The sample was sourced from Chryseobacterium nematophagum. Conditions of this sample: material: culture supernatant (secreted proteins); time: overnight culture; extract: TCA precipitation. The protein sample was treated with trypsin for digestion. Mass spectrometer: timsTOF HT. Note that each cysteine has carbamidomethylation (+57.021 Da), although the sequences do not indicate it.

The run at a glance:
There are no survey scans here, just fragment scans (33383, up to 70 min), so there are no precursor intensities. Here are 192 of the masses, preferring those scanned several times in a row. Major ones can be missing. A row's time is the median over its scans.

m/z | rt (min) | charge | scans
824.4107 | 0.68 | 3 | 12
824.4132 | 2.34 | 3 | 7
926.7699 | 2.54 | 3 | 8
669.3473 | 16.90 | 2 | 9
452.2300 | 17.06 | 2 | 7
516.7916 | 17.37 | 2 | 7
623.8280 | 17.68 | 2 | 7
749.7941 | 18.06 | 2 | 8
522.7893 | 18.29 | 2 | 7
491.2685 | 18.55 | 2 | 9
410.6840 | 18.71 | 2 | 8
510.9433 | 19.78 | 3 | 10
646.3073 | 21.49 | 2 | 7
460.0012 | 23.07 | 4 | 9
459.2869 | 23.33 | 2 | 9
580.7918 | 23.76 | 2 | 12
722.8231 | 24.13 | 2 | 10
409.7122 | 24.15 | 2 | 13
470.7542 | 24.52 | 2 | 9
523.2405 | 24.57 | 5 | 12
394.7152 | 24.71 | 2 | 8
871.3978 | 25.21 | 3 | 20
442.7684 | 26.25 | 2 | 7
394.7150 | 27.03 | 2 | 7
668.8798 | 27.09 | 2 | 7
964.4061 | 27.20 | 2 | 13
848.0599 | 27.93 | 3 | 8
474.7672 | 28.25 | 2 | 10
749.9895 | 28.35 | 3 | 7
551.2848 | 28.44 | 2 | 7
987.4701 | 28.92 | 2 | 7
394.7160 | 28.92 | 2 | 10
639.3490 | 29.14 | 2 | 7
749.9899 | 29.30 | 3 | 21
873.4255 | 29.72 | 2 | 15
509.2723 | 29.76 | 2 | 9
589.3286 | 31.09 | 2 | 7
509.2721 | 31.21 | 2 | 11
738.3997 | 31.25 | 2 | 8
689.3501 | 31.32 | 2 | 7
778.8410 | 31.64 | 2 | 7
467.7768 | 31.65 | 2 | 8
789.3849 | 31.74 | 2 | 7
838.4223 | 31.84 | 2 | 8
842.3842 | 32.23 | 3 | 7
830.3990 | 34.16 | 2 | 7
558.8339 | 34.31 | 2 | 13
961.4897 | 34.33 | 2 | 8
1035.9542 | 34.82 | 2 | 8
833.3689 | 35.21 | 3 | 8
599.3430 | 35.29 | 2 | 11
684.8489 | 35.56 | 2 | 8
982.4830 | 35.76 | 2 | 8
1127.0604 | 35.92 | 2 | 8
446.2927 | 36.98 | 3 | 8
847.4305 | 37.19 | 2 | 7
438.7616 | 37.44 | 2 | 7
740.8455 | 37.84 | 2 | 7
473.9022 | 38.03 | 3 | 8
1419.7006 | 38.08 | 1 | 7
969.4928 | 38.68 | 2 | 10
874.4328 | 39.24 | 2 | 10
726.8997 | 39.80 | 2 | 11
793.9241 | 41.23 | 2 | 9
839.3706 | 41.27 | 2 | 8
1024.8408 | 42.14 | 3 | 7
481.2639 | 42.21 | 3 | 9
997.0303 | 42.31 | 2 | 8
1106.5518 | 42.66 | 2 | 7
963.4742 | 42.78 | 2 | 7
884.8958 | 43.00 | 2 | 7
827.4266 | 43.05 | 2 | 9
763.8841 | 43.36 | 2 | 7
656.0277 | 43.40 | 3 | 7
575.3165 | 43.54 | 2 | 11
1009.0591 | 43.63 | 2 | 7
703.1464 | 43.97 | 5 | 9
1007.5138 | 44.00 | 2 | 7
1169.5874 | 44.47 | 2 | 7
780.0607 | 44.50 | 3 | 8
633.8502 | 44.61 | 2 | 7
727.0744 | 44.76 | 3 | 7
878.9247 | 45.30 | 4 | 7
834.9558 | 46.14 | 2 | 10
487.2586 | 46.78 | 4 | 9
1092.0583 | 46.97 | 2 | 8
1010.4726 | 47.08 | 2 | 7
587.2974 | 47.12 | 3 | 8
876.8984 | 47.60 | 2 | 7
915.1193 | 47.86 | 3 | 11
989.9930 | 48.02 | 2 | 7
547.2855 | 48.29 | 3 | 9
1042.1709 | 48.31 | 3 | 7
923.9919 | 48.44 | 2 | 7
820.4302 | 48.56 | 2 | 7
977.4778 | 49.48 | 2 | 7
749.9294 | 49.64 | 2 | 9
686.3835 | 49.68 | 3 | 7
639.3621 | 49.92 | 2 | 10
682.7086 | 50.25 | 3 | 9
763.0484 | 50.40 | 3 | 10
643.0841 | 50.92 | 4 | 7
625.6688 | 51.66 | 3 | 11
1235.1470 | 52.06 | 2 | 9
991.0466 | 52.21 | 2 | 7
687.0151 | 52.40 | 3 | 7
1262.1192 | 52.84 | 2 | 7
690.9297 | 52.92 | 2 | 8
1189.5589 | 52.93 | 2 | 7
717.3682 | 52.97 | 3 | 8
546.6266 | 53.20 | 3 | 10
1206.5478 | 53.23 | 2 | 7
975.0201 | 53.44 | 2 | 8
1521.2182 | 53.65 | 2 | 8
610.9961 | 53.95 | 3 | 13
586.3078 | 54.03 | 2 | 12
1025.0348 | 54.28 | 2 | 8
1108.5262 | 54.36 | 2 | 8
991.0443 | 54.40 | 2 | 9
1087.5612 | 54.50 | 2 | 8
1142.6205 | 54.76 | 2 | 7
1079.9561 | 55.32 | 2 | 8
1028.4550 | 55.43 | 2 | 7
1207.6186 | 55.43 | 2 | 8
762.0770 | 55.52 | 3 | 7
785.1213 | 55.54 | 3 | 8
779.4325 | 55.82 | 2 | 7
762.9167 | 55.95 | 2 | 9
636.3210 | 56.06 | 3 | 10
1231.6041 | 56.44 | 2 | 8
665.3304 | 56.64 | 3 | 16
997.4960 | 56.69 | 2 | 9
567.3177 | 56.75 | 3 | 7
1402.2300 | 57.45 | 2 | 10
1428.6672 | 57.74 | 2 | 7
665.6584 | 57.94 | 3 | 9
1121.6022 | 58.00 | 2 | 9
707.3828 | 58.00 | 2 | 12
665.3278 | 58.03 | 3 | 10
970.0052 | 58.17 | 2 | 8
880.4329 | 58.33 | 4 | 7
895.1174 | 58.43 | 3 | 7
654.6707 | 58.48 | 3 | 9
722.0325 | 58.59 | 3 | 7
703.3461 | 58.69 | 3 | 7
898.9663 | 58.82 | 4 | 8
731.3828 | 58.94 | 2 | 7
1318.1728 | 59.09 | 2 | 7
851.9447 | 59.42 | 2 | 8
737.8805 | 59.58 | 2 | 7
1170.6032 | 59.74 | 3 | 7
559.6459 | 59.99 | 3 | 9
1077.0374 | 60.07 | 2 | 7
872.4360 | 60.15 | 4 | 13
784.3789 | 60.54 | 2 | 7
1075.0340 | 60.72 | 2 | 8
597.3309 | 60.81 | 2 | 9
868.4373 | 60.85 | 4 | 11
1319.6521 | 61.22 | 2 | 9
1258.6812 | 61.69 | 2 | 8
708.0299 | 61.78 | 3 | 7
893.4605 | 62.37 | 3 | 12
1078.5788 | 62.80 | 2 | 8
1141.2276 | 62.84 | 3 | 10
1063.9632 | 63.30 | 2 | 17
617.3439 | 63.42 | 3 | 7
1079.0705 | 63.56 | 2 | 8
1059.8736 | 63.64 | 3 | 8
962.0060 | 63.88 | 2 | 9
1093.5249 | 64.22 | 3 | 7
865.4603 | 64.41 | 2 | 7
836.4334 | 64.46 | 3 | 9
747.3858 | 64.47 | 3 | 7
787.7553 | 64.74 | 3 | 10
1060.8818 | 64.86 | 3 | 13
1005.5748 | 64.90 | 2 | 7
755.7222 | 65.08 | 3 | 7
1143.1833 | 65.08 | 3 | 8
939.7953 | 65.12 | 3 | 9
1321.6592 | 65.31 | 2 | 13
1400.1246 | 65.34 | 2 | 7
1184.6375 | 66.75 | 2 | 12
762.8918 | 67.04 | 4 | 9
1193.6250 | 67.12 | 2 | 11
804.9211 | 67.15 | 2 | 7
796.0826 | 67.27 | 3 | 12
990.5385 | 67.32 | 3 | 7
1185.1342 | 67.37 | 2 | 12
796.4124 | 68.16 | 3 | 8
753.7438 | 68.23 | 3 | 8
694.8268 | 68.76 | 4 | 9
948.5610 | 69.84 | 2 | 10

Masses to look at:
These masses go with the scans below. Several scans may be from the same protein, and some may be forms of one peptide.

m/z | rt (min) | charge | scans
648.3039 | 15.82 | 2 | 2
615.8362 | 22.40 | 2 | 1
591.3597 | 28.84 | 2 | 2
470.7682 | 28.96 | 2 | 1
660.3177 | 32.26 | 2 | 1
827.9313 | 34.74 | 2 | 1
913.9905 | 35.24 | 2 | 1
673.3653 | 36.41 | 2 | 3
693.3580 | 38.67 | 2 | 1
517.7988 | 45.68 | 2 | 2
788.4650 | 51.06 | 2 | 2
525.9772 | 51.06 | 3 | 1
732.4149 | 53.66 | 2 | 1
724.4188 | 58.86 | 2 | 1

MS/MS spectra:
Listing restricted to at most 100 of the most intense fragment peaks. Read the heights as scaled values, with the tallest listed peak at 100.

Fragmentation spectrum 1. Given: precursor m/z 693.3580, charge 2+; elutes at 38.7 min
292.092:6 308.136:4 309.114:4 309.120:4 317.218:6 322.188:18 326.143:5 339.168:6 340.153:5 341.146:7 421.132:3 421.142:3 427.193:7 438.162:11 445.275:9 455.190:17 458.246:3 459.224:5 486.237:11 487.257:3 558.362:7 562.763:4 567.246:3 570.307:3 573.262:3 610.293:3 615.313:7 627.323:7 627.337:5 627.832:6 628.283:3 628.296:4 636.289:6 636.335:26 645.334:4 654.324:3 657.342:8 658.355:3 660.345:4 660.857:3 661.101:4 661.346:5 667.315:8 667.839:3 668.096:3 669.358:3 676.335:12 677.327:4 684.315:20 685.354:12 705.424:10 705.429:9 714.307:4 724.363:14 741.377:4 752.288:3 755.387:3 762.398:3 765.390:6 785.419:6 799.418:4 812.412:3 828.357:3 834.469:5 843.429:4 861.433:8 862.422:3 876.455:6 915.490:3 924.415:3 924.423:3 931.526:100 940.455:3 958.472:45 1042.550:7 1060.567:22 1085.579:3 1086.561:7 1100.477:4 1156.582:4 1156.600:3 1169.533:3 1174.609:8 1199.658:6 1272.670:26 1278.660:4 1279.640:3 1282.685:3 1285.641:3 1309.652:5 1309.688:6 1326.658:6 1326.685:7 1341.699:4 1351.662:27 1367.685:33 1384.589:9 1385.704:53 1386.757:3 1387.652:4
Peak assignments: 317.218 (y3+ +AVK), 445.275 (y4+ +Q), 558.362 (y5+ +L), 705.429 (y6+ +F), 834.469 (y7+ +E), 931.526 (y8+ +P), 1060.567 (y9+ +E), 1174.609 (y10+ +N), 636.335 (y11++ +P), 326.143 (b3+ +NPN), 455.190 (b4+ +E), 828.357 (b7+ +PEF), 1042.550 (y9-H2O+), 1156.600 (y10-H2O+), 627.323 (y11-H2O++), 308.136 (b3-H2O+), 309.120 (b3-NH3+), 438.162 (b4-NH3+), 924.415 (b8-NH3+), 427.193 (a4+), 1385.704 (precursor+), 341.146 (PNE internal), 487.257 (PEFL internal), 615.313 (PEFLQ internal), 714.307 (PNEPEF internal)
Peptide candidates:
1) NPNEPEFLQAVK	0.99
Source protein: Glutamate dehydrogenase (D1632_02655, A0A3M7LH66)

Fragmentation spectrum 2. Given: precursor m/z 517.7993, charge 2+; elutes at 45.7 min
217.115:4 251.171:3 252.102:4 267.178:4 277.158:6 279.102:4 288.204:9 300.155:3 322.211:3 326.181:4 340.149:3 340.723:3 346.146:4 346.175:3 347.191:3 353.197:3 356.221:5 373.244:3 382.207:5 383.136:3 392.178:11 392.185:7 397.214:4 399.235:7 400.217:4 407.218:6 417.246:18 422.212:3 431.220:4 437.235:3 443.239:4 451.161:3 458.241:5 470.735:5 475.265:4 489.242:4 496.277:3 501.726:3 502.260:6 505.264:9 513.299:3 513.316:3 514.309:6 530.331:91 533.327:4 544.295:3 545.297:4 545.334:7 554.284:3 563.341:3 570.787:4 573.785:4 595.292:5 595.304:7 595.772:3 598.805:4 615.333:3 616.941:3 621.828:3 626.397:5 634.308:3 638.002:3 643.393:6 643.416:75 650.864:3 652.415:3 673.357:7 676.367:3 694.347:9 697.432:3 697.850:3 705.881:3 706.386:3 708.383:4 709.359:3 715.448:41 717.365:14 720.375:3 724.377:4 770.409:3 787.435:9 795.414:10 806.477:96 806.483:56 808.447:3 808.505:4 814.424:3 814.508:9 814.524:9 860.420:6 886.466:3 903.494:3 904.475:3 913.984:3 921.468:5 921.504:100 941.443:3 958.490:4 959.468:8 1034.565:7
Peak assignments: 288.204 (y2+ +IR), 417.246 (y3+ +E), 530.331 (y4+ +L), 643.416 (y5+ +L), 322.211 (y5++), 806.477 (y6+ +Y), 921.504 (y7+ +D), 392.185 (b3+ +IDY), 505.264 (b4+ +L), 399.235 (y3-H2O+), 400.217 (y3-NH3+), 513.299 (y4-NH3+), 903.494 (y7-H2O+), 904.475 (y7-NH3+), 277.158 (YL internal), 356.221 (LLE internal)
Peptide candidates:
1) IDYLLEIR	0.99
Source protein: Glutamate dehydrogenase (D1632_02655, A0A3M7LH66)

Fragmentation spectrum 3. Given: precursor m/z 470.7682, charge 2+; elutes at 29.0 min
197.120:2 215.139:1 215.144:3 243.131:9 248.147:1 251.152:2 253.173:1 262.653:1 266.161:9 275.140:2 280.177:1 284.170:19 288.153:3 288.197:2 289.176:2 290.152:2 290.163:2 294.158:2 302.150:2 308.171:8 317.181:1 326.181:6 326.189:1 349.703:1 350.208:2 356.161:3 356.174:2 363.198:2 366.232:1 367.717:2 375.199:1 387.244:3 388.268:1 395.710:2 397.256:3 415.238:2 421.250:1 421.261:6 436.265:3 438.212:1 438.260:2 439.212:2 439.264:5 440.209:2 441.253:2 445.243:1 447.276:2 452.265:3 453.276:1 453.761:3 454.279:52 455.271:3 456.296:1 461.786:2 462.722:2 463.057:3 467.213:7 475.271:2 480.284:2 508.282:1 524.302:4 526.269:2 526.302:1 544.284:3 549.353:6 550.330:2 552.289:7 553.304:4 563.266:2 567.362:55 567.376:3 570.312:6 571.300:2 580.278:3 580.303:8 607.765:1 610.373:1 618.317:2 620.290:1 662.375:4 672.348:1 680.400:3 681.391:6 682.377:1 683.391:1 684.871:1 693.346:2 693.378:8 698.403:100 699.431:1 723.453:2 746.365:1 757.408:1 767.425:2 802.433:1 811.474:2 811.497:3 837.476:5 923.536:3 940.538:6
Peak assignments: 284.170 (y2+ +HK), 397.256 (y3+ +I), 454.279 (y4+ +G), 567.362 (y5+ +I), 698.403 (y6+ +M), 349.703 (y6++), 811.497 (y7+ +I), 243.131 (b2+ +EI), 544.284 (b5+ +MIG), 266.161 (y2-H2O+), 436.265 (y4-H2O+), 550.330 (y5-NH3+), 356.161 (b3-H2O+), 526.269 (b5-H2O+), 215.139 (a2+), 251.152 (IH internal), 308.171 (GIH internal), 415.238 (IMIG internal)
Peptide candidates:
1) EIMIGIHK	0.99
Source protein: Glutamate dehydrogenase (D1632_02655, A0A3M7LH66)

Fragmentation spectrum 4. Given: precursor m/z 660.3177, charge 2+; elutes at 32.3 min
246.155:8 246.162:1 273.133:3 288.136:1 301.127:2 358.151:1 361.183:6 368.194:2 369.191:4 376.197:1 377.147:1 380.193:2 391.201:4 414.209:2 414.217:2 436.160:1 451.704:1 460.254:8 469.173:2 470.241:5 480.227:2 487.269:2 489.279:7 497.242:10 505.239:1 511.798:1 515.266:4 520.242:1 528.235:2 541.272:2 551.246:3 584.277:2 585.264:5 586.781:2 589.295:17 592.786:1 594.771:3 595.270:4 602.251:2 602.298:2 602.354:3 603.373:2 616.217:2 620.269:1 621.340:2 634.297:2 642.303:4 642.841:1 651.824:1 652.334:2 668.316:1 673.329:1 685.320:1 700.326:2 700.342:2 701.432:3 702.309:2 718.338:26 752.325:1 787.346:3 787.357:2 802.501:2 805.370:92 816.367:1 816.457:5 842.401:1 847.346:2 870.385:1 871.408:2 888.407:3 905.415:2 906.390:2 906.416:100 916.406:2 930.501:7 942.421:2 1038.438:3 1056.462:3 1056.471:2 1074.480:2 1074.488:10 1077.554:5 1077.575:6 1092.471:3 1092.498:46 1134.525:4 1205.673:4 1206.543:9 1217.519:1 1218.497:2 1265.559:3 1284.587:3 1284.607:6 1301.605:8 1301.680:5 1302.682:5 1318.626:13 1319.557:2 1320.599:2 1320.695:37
Peak assignments: 246.155 (y2+ +AR), 361.183 (y3+ +D), 460.254 (y4+ +V), 589.295 (y5+ +E), 718.338 (y6+ +E), 805.370 (y7+ +S), 906.416 (y8+ +T), 1092.498 (y9+ +W), 1206.543 (y10+ +N), 414.217 (b3+ +LNW), 515.266 (b4+ +T), 602.298 (b5+ +S), 1074.480 (b9+), 700.326 (y6-H2O+), 787.357 (y7-H2O+), 888.407 (y8-H2O+), 1074.488 (y9-H2O+), 594.771 (y10-H2O++), 595.270 (y10-NH3++), 497.242 (b4-H2O+), 584.277 (b5-H2O+), 585.264 (b5-NH3+), 942.421 (b8-NH3+), 1056.462 (b9-H2O+), 487.269 (a4+), 288.136 (WT internal)
Peptide candidates:
1) LNWTSEEVDAR	0.99
Source protein: Glutamate dehydrogenase (D1632_02655, A0A3M7LH66)
Probable co-eluting peptide: DKFNDVILNSR (2+, m/z 660.85): 376.197 (y3+), 391.201 (b3+), 489.279 (y4+), 505.239 (b4+), 620.269 (b5+), 701.432 (y6+), 816.457 (y7+), 930.501 (y8+), 1077.575 (y9+), 1205.673 (y10+)

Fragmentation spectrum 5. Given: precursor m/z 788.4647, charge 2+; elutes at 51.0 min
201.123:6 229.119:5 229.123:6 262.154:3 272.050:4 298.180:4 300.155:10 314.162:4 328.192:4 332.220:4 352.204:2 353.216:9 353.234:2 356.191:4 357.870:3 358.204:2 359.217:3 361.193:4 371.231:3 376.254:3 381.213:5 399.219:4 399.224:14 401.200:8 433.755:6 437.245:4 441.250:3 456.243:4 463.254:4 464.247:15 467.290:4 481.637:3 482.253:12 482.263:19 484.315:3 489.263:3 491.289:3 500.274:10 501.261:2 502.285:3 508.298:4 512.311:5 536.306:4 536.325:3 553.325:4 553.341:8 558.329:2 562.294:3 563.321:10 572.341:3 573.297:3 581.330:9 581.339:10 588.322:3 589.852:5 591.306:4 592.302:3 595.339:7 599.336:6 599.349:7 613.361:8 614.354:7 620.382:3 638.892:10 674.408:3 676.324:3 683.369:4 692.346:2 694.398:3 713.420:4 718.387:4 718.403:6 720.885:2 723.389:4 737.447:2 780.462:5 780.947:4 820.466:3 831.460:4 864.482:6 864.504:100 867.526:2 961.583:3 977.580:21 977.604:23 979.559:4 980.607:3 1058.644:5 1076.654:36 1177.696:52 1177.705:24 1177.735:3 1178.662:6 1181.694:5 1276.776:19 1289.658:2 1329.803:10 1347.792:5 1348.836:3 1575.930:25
Peak assignments: 376.254 (y3+ +TKK), 620.382 (y5+ +IM), 864.504 (y7+ +PF), 977.580 (y8+ +I), 1076.654 (y9+ +V), 1177.705 (y10+ +T), 1276.776 (y11+ +V), 638.892 (y11++), 1347.792 (y12+ +A), 674.408 (y12++), 229.119 (b2+ +EV), 300.155 (b3+ +A), 399.224 (b4+ +V), 500.274 (b5+ +T), 599.336 (b6+ +V), 1058.644 (y9-H2O+), 1329.803 (y12-H2O+), 381.213 (b4-H2O+), 482.263 (b5-H2O+), 581.330 (b6-H2O+), 201.123 (a2+), 371.231 (a4+), 1575.930 (precursor+), 361.193 (MTK internal)
Peptide candidates:
1) EVAVTVIPFIMTKK	0.99
Source protein: Glutamate dehydrogenase (D1632_02655, A0A3M7LH66)

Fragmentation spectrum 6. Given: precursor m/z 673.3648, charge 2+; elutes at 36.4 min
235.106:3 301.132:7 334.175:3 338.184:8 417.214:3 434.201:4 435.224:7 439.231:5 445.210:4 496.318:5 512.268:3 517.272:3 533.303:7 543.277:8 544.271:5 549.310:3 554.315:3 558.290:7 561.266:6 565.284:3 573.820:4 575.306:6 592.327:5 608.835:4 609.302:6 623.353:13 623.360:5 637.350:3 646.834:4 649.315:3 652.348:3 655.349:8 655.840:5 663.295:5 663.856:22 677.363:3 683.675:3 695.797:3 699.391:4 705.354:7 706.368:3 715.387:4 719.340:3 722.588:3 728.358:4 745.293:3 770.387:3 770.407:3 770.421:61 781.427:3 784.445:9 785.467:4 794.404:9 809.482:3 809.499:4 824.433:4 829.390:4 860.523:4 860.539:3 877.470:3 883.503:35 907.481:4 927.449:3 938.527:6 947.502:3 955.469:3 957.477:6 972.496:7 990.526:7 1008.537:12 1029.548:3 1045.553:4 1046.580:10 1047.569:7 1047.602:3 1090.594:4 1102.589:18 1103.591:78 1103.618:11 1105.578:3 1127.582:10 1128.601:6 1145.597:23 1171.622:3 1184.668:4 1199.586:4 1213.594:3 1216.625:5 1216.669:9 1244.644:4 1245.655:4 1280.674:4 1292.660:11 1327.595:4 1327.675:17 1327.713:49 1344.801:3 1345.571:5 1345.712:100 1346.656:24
Peak assignments: 623.353 (y5+), 770.421 (y6+ +F), 883.503 (y7+ +L), 1046.580 (y8+ +Y), 1103.591 (y9+ +G), 1216.669 (y10+ +I), 608.835 (y10++), 549.310 (y4-NH3+), 1029.548 (y8-NH3+), 445.210 (b4-H2O+), 558.290 (b5-H2O+), 705.354 (b6-H2O+), 1345.712 (precursor+), 334.175 (IGY internal)
Peptide candidates:
1) EIGYLFGQYKK	0.99
Source protein: Glutamate dehydrogenase (D1632_02655, A0A3M7LH66)

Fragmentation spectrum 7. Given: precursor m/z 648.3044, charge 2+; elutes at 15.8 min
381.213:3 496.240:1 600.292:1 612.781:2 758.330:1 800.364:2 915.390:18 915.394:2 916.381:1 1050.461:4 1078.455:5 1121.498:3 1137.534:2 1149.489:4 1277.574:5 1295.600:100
Peak assignments: 381.213 (y3+ +YAK), 496.240 (y4+ +D), 1137.534 (y10+), 612.781 (y11++ +S), 800.364 (b8+), 915.390 (b9+ +D), 1078.455 (b10+ +Y), 1149.489 (b11+ +A), 1050.461 (a10+), 1121.498 (a11+), 1295.600 (precursor+)
Peptide candidates:
1) ASGNNRAEDYAK	0.99
Source protein: Glutamate dehydrogenase (D1632_02655, A0A3M7LH66)

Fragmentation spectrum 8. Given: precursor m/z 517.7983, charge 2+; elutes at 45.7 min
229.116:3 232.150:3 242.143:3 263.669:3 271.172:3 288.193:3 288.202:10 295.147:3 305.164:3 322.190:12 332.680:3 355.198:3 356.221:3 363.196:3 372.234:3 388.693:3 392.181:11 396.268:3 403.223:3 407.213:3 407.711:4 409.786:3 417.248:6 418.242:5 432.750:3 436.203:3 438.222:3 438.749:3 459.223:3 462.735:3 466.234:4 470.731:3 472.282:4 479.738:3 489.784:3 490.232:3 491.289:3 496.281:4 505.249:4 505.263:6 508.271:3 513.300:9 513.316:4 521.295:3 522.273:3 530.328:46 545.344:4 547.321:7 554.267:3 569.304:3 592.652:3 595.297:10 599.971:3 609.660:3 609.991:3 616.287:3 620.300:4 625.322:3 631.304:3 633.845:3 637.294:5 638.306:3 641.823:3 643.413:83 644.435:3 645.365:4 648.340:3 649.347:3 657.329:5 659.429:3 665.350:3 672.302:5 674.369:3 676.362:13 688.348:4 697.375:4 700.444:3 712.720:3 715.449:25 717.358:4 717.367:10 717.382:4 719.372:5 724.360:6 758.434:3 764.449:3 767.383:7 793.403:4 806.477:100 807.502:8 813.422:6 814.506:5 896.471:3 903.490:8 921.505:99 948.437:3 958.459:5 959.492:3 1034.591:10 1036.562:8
The same precursor as scan 2 and at about the same time. Shared peaks include that scan's b3+, b4+, y2+, y3+, y4+, y5+, y6+ and y7+.
Peak assignments: 288.202 (y2+ +IR), 417.248 (y3+ +E), 530.328 (y4+ +L), 643.413 (y5+ +L), 806.477 (y6+ +Y), 921.505 (y7+ +D), 229.116 (b2+ +ID), 392.181 (b3+ +Y), 505.263 (b4+ +L), 513.300 (y4-NH3+), 903.490 (y7-H2O+), 1034.591 (precursor+)
Peptide candidates:
1) IDYLLEIR	0.99
Source protein: Glutamate dehydrogenase (D1632_02655, A0A3M7LH66)

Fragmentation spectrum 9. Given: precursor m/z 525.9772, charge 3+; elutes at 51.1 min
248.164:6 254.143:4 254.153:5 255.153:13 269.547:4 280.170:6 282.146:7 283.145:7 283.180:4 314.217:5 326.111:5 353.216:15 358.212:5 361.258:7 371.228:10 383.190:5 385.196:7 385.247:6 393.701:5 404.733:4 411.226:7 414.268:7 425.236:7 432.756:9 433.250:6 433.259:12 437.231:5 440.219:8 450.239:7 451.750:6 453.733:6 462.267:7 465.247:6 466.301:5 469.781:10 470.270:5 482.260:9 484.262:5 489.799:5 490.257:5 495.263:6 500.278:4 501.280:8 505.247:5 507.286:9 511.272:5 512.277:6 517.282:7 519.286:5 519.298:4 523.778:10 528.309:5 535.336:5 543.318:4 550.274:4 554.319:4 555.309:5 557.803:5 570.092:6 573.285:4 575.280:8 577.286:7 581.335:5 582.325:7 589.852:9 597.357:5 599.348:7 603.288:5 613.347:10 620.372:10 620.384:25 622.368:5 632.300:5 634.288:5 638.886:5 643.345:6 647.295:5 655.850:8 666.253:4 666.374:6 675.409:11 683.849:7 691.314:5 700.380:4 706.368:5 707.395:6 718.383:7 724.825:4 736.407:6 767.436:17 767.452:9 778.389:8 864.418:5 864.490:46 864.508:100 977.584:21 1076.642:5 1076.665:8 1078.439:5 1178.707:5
Same neutral mass as scan 5, in a different charge state and at about the same time. The peaks in common include scan 5's b5+, b6+, y5+, y7+, y8+, y9+ and y11++.
Peak assignments: 507.286 (y4+), 254.153 (y4++), 620.384 (y5+ +I), 767.452 (y6+ +F), 864.508 (y7+ +P), 432.756 (y7++), 977.584 (y8+ +I), 1076.642 (y9+ +V), 638.886 (y11++ +VT), 500.278 (b5+), 599.348 (b6+ +V), 282.146 (b3-H2O+), 482.260 (b5-H2O+), 581.335 (b6-H2O+), 358.212 (IPF internal), 371.228 (VAVT internal)
Peptide candidates:
1) EVAVTVIPFIMTKK	0.99
Source protein: Glutamate dehydrogenase (D1632_02655, A0A3M7LH66)

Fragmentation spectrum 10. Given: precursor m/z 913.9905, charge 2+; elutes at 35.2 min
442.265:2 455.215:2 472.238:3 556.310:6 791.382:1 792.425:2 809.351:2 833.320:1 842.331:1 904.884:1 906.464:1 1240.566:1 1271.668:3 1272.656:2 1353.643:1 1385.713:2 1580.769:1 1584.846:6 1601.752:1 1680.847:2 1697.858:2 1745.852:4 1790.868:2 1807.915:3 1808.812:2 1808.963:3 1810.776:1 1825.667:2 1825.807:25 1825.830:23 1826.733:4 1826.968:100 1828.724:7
Peak assignments: 1271.668 (y11+), 1385.713 (y12+ +N), 1584.846 (y14+ +AK), 442.265 (b4+), 556.310 (b5+ +N), 1680.847 (b15+), 1826.968 (precursor+)
Peptide candidates:
1) IEAKNPNEPEFLQAVK	0.90
Source protein: Glutamate dehydrogenase (D1632_02655, A0A3M7LH66)

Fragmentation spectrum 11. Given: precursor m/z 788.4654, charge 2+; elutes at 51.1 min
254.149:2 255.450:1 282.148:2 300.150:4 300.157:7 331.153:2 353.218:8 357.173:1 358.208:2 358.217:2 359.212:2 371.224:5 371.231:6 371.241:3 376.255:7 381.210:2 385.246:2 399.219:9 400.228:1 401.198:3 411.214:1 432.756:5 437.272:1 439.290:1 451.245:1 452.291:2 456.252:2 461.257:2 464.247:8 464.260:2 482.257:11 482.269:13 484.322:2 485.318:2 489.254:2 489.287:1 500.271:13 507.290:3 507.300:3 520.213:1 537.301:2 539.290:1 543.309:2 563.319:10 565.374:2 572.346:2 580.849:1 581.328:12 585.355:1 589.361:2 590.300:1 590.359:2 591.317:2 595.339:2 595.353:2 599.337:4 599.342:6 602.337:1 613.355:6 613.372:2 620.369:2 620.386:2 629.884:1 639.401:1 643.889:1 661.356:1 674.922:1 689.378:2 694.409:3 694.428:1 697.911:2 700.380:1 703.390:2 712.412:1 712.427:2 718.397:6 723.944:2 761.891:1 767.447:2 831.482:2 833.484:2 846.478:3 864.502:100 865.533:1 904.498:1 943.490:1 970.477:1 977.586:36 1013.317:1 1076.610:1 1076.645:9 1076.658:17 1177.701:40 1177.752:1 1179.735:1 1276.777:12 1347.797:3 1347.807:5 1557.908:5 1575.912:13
The same precursor as scan 5 and at about the same time. Shared peaks include scan 5's y3+, y5+, y7+, y8+, y9+, y10+, y11+ and y12+.
Peak assignments: 376.255 (y3+ +TKK), 507.300 (y4+ +M), 620.386 (y5+ +I), 767.447 (y6+ +F), 864.502 (y7+ +P), 432.756 (y7++), 977.586 (y8+ +I), 489.287 (y8++), 1076.658 (y9+ +V), 1177.701 (y10+ +T), 589.361 (y10++), 1276.777 (y11+ +V), 1347.807 (y12+ +A), 723.944 (y13++ +V), 300.157 (b3+ +EVA), 399.219 (b4+ +V), 500.271 (b5+ +T), 599.342 (b6+ +V), 712.427 (b7+ +I), 846.478 (y7-H2O+), 580.849 (y10-NH3++), 629.884 (y11-H2O++), 282.148 (b3-H2O+), 381.210 (b4-H2O+), 482.257 (b5-H2O+), 581.328 (b6-H2O+), 694.409 (b7-H2O+), 371.231 (a4+), 489.254 (PFIM internal), 590.300 (PFIMT internal), 718.397 (PFIMTK internal)
Peptide candidates:
1) EVAVTVIPFIMTKK	0.99
Source protein: Glutamate dehydrogenase (D1632_02655, A0A3M7LH66)

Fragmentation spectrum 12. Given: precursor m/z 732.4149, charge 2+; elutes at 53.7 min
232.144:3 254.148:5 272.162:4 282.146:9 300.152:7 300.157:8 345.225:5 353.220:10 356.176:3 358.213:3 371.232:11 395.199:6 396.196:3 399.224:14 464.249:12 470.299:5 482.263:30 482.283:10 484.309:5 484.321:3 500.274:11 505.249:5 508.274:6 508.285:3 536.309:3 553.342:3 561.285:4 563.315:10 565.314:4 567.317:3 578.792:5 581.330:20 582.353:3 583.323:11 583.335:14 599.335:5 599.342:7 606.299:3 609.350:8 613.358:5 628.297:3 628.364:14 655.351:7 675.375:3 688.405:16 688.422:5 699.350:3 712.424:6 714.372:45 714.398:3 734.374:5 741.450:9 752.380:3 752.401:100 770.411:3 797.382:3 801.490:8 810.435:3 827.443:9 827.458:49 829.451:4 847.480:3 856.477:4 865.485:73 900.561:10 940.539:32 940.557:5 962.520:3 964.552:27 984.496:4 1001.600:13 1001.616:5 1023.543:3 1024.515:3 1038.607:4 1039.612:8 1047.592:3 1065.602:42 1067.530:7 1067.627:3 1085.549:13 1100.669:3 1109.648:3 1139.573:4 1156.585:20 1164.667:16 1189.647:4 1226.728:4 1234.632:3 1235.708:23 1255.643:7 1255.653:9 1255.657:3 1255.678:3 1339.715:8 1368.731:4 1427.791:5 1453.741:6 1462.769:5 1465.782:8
Compared with scan 9, this peptide measures about 112.09 Da lighter. Shared peaks include scan 9's b5+ and b6+. Shifted by that mass: that scan's y4+ to 395.199 (y3+ here), y5+ to 508.285 (y4+ here), y6+ to 655.351 (y5+ here), y7+ to 752.401 (y6+ here), y8+ to 865.485 (y7+ here).
Peak assignments: 395.199 (y3+ +M[Oxidation]TK), 508.285 (y4+ +I), 655.351 (y5+ +F), 752.401 (y6+ +P), 865.485 (y7+ +I), 964.552 (y8+ +V), 1065.602 (y9+ +T), 1164.667 (y10+ +V), 1235.708 (y11+ +A), 300.157 (b3+ +EVA), 399.224 (b4+ +V), 500.274 (b5+ +T), 599.342 (b6+ +V), 712.424 (b7+ +I), 688.405 (y6-CH4SO+), 801.490 (y7-CH4SO+), 847.480 (y7-H2O+), 900.561 (y8-CH4SO+), 1001.600 (y9-CH4SO+), 1047.592 (y9-H2O+), 1100.669 (y10-CH4SO+), 609.350 (y11-H2O++), 282.146 (b3-H2O+), 482.263 (b5-H2O+), 581.330 (b6-H2O+), 272.162 (a3+), 371.232 (a4+), 358.213 (IPF internal), 505.249 (PFIM[Oxidation] internal), 606.299 (PFIM[Oxidation]T internal)
Peptide candidates:
1) EVAVTVIPFIM[Oxidation]TK	0.99
Source protein: Glutamate dehydrogenase (D1632_02655, A0A3M7LH66)

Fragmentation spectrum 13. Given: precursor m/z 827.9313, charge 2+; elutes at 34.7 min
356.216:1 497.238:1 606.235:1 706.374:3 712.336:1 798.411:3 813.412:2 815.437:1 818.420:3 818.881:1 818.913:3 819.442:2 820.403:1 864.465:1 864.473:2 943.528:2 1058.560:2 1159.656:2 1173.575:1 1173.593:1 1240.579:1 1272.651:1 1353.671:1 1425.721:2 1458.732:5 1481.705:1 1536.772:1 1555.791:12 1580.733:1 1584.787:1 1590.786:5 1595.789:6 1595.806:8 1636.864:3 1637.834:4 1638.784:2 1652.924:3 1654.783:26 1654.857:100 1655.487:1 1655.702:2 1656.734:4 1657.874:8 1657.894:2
Peak assignments: 815.437 (y7+), 943.528 (y8+ +K), 1058.560 (y9+ +D), 1173.593 (y10+ +D), 1272.651 (y11+ +V), 1458.732 (y12+ +W), 1555.791 (y13+ +P), 712.336 (b6+), 798.411 (y7-NH3+), 818.913 (precursor-H2O++), 1654.857 (precursor+)
Peptide candidates:
1) VPWVDDKGEIQVNR	0.90
Source protein: Glutamate dehydrogenase (D1632_02655, A0A3M7LH66)

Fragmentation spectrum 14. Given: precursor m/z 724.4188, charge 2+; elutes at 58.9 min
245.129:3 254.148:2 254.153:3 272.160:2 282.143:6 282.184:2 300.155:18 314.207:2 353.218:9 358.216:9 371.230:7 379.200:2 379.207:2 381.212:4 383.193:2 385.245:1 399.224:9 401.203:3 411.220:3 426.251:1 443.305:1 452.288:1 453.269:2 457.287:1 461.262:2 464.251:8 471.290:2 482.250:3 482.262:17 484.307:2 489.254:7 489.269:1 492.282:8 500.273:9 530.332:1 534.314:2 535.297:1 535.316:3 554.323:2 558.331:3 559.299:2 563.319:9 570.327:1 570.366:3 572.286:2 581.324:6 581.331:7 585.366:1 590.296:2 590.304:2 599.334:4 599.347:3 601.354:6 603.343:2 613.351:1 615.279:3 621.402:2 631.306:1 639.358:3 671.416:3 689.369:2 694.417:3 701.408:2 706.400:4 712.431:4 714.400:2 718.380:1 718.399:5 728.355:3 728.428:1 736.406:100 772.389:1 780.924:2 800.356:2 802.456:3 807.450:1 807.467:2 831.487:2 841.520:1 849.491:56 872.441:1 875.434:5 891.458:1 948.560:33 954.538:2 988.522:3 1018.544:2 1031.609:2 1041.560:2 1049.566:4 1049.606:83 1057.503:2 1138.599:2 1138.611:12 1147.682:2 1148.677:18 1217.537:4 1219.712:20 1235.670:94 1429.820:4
Compared with scan 12, this peptide measures about 15.99 Da lighter. Recurring here: scan 12's b3+, b4+, b5+, b6+ and b7+. Shifted by that mass: that scan's y3+ to 379.200, y4+ to 492.282, y5+ to 639.358, y6+ to 736.406, y7+ to 849.491.
Peak assignments: 379.200 (y3+ +MTK), 492.282 (y4+ +I), 639.358 (y5+ +F), 736.406 (y6+ +P), 849.491 (y7+ +I), 948.560 (y8+ +V), 1049.606 (y9+ +T), 1148.677 (y10+ +V), 1219.712 (y11+ +A), 300.155 (b3+ +EVA), 399.224 (b4+ +V), 500.273 (b5+ +T), 599.334 (b6+ +V), 712.431 (b7+ +I), 718.399 (y6-H2O+), 831.487 (y7-H2O+), 1031.609 (y9-H2O+), 601.354 (y11-H2O++), 282.143 (b3-H2O+), 381.212 (b4-H2O+), 482.262 (b5-H2O+), 581.331 (b6-H2O+), 694.417 (b7-H2O+), 272.160 (a3+), 371.230 (a4+), 245.129 (PF internal), 314.207 (TVI internal), 358.216 (IPF internal), 489.254 (PFIM internal), 590.304 (PFIMT internal)
Peptide candidates:
1) EVAVTVIPFIMTK	0.99
Source protein: Glutamate dehydrogenase (D1632_02655, A0A3M7LH66)

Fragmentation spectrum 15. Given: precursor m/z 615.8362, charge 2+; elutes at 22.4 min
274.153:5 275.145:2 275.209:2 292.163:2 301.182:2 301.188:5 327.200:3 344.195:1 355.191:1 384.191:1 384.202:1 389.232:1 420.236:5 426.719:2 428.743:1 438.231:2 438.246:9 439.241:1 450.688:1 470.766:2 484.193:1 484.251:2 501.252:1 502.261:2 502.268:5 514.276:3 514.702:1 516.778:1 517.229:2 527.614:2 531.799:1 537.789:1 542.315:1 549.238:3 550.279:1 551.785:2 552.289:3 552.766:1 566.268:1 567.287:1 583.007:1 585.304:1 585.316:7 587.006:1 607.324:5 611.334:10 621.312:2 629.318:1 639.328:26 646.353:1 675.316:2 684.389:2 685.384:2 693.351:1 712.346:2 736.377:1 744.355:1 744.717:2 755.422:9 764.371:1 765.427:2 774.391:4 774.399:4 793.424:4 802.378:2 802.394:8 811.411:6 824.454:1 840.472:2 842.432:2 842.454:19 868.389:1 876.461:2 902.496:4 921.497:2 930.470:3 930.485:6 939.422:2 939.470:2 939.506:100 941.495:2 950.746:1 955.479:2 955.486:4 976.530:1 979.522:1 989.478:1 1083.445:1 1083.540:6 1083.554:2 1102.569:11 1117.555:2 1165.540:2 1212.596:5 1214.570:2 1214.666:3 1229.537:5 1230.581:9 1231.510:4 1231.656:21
Peak assignments: 301.188 (y3+ +PGK), 438.246 (y4+ +H), 585.316 (y5+ +F), 684.389 (y6+ +V), 755.422 (y7+ +A), 842.454 (y8+ +S), 939.506 (y9+ +P), 1102.569 (y10+ +Y), 551.785 (y10++), 292.163 (b2+ +KY), 646.353 (b6+), 793.424 (b7+ +F), 930.485 (b8+ +H), 514.276 (b9++ +P), 420.236 (y4-H2O+), 824.454 (y8-H2O+), 921.497 (y9-H2O+), 274.153 (b2-H2O+), 765.427 (a7+), 902.496 (a8+), 607.324 (precursor-NH3++), 384.202 (VFH internal), 502.268 (PSAVF internal), 639.328 (PSAVFH internal)
Peptide candidates:
1) KYPSAVFHPGK	0.99
Source protein: Glutamate dehydrogenase (D1632_02655, A0A3M7LH66)

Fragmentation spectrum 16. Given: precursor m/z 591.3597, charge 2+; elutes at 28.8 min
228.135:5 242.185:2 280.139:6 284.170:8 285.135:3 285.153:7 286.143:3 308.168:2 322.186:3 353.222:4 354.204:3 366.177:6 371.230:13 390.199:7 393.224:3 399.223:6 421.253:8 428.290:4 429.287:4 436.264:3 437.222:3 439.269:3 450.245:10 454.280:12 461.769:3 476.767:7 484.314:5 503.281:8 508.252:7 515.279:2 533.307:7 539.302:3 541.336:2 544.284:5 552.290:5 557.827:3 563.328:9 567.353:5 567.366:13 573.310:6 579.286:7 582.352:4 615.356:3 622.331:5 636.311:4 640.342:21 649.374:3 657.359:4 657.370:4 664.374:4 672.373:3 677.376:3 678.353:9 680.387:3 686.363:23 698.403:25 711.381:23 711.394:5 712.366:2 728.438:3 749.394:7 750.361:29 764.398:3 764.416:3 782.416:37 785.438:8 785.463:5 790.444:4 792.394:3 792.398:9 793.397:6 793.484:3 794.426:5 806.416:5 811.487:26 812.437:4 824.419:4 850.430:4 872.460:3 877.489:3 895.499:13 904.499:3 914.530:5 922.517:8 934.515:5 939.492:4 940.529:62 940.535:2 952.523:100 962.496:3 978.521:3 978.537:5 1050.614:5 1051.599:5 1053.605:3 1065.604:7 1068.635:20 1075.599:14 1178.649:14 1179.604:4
Relative to scan 3, this peptide measures about 241.18 Da heavier. Recurring here: that scan's y2+, y4+, y5+, y6+ and y7+. Moved by the same mass: scan 3's b2+ to 484.314 (b4+ here), b5+ to 785.463 (b7+ here).
Peak assignments: 284.170 (y2+ +HK), 454.280 (y4+ +GI), 567.366 (y5+ +I), 698.403 (y6+ +M), 811.487 (y7+ +I), 940.529 (y8+ +E), 1068.635 (y9+ +K), 242.185 (b2+ +LK), 371.230 (b3+ +E), 484.314 (b4+ +I), 615.356 (b5+ +M), 728.438 (b6+ +I), 785.463 (b7+ +G), 922.517 (y8-H2O+), 461.769 (y8-H2O++), 1050.614 (y9-H2O+), 1051.599 (y9-NH3+), 353.222 (b3-H2O+), 354.204 (b3-NH3+), 582.352 (precursor-H2O++), 421.253 (IGIH internal)
Peptide candidates:
1) LKEIMIGIHK	0.99
Source protein: Glutamate dehydrogenase (D1632_02655, A0A3M7LH66)
Probable co-eluting peptide: NIGIAAHIDAGK (2+, m/z 590.33): 228.135 (b2+), 390.199 (y4+), 503.281 (y5+), 640.342 (y6+), 677.376 (b7+), 711.381 (y7+), 782.416 (y8+), 895.499 (y9+), 952.523 (y10+), 1065.604 (y11+)

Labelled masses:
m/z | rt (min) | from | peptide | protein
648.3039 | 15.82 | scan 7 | ASGNNRAEDYAK | Glutamate dehydrogenase (A0A3M7LH66)
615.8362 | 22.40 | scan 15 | KYPSAVFHPGK | Glutamate dehydrogenase (A0A3M7LH66)
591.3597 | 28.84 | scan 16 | LKEIMIGIHK | Glutamate dehydrogenase (A0A3M7LH66)
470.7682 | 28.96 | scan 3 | EIMIGIHK | Glutamate dehydrogenase (A0A3M7LH66)
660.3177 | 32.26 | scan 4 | LNWTSEEVDAR | Glutamate dehydrogenase (A0A3M7LH66)
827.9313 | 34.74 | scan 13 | VPWVDDKGEIQVNR | Glutamate dehydrogenase (A0A3M7LH66)
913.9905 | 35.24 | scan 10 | IEAKNPNEPEFLQAVK | Glutamate dehydrogenase (A0A3M7LH66)
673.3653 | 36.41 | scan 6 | EIGYLFGQYKK | Glutamate dehydrogenase (A0A3M7LH66)
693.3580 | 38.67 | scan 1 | NPNEPEFLQAVK | Glutamate dehydrogenase (A0A3M7LH66)
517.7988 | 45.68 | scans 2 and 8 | IDYLLEIR | Glutamate dehydrogenase (A0A3M7LH66)
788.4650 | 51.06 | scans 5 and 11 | EVAVTVIPFIMTKK | Glutamate dehydrogenase (A0A3M7LH66)
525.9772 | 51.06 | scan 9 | EVAVTVIPFIMTKK | Glutamate dehydrogenase (A0A3M7LH66)
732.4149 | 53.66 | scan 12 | EVAVTVIPFIM[Oxidation]TK | Glutamate dehydrogenase (A0A3M7LH66)
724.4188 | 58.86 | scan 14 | EVAVTVIPFIMTK | Glutamate dehydrogenase (A0A3M7LH66)

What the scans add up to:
- Scans 1, 2, 3, 4, 5, 6, 7, 8, 9, 10, 11, 12, 13, 14, 15 and 16: 12 peptides of Glutamate dehydrogenase (D1632_02655, A0A3M7LH66). These scans cover residues 17-46, 68-81, 178-188, 282-312 and 395-415 of its 452 residues.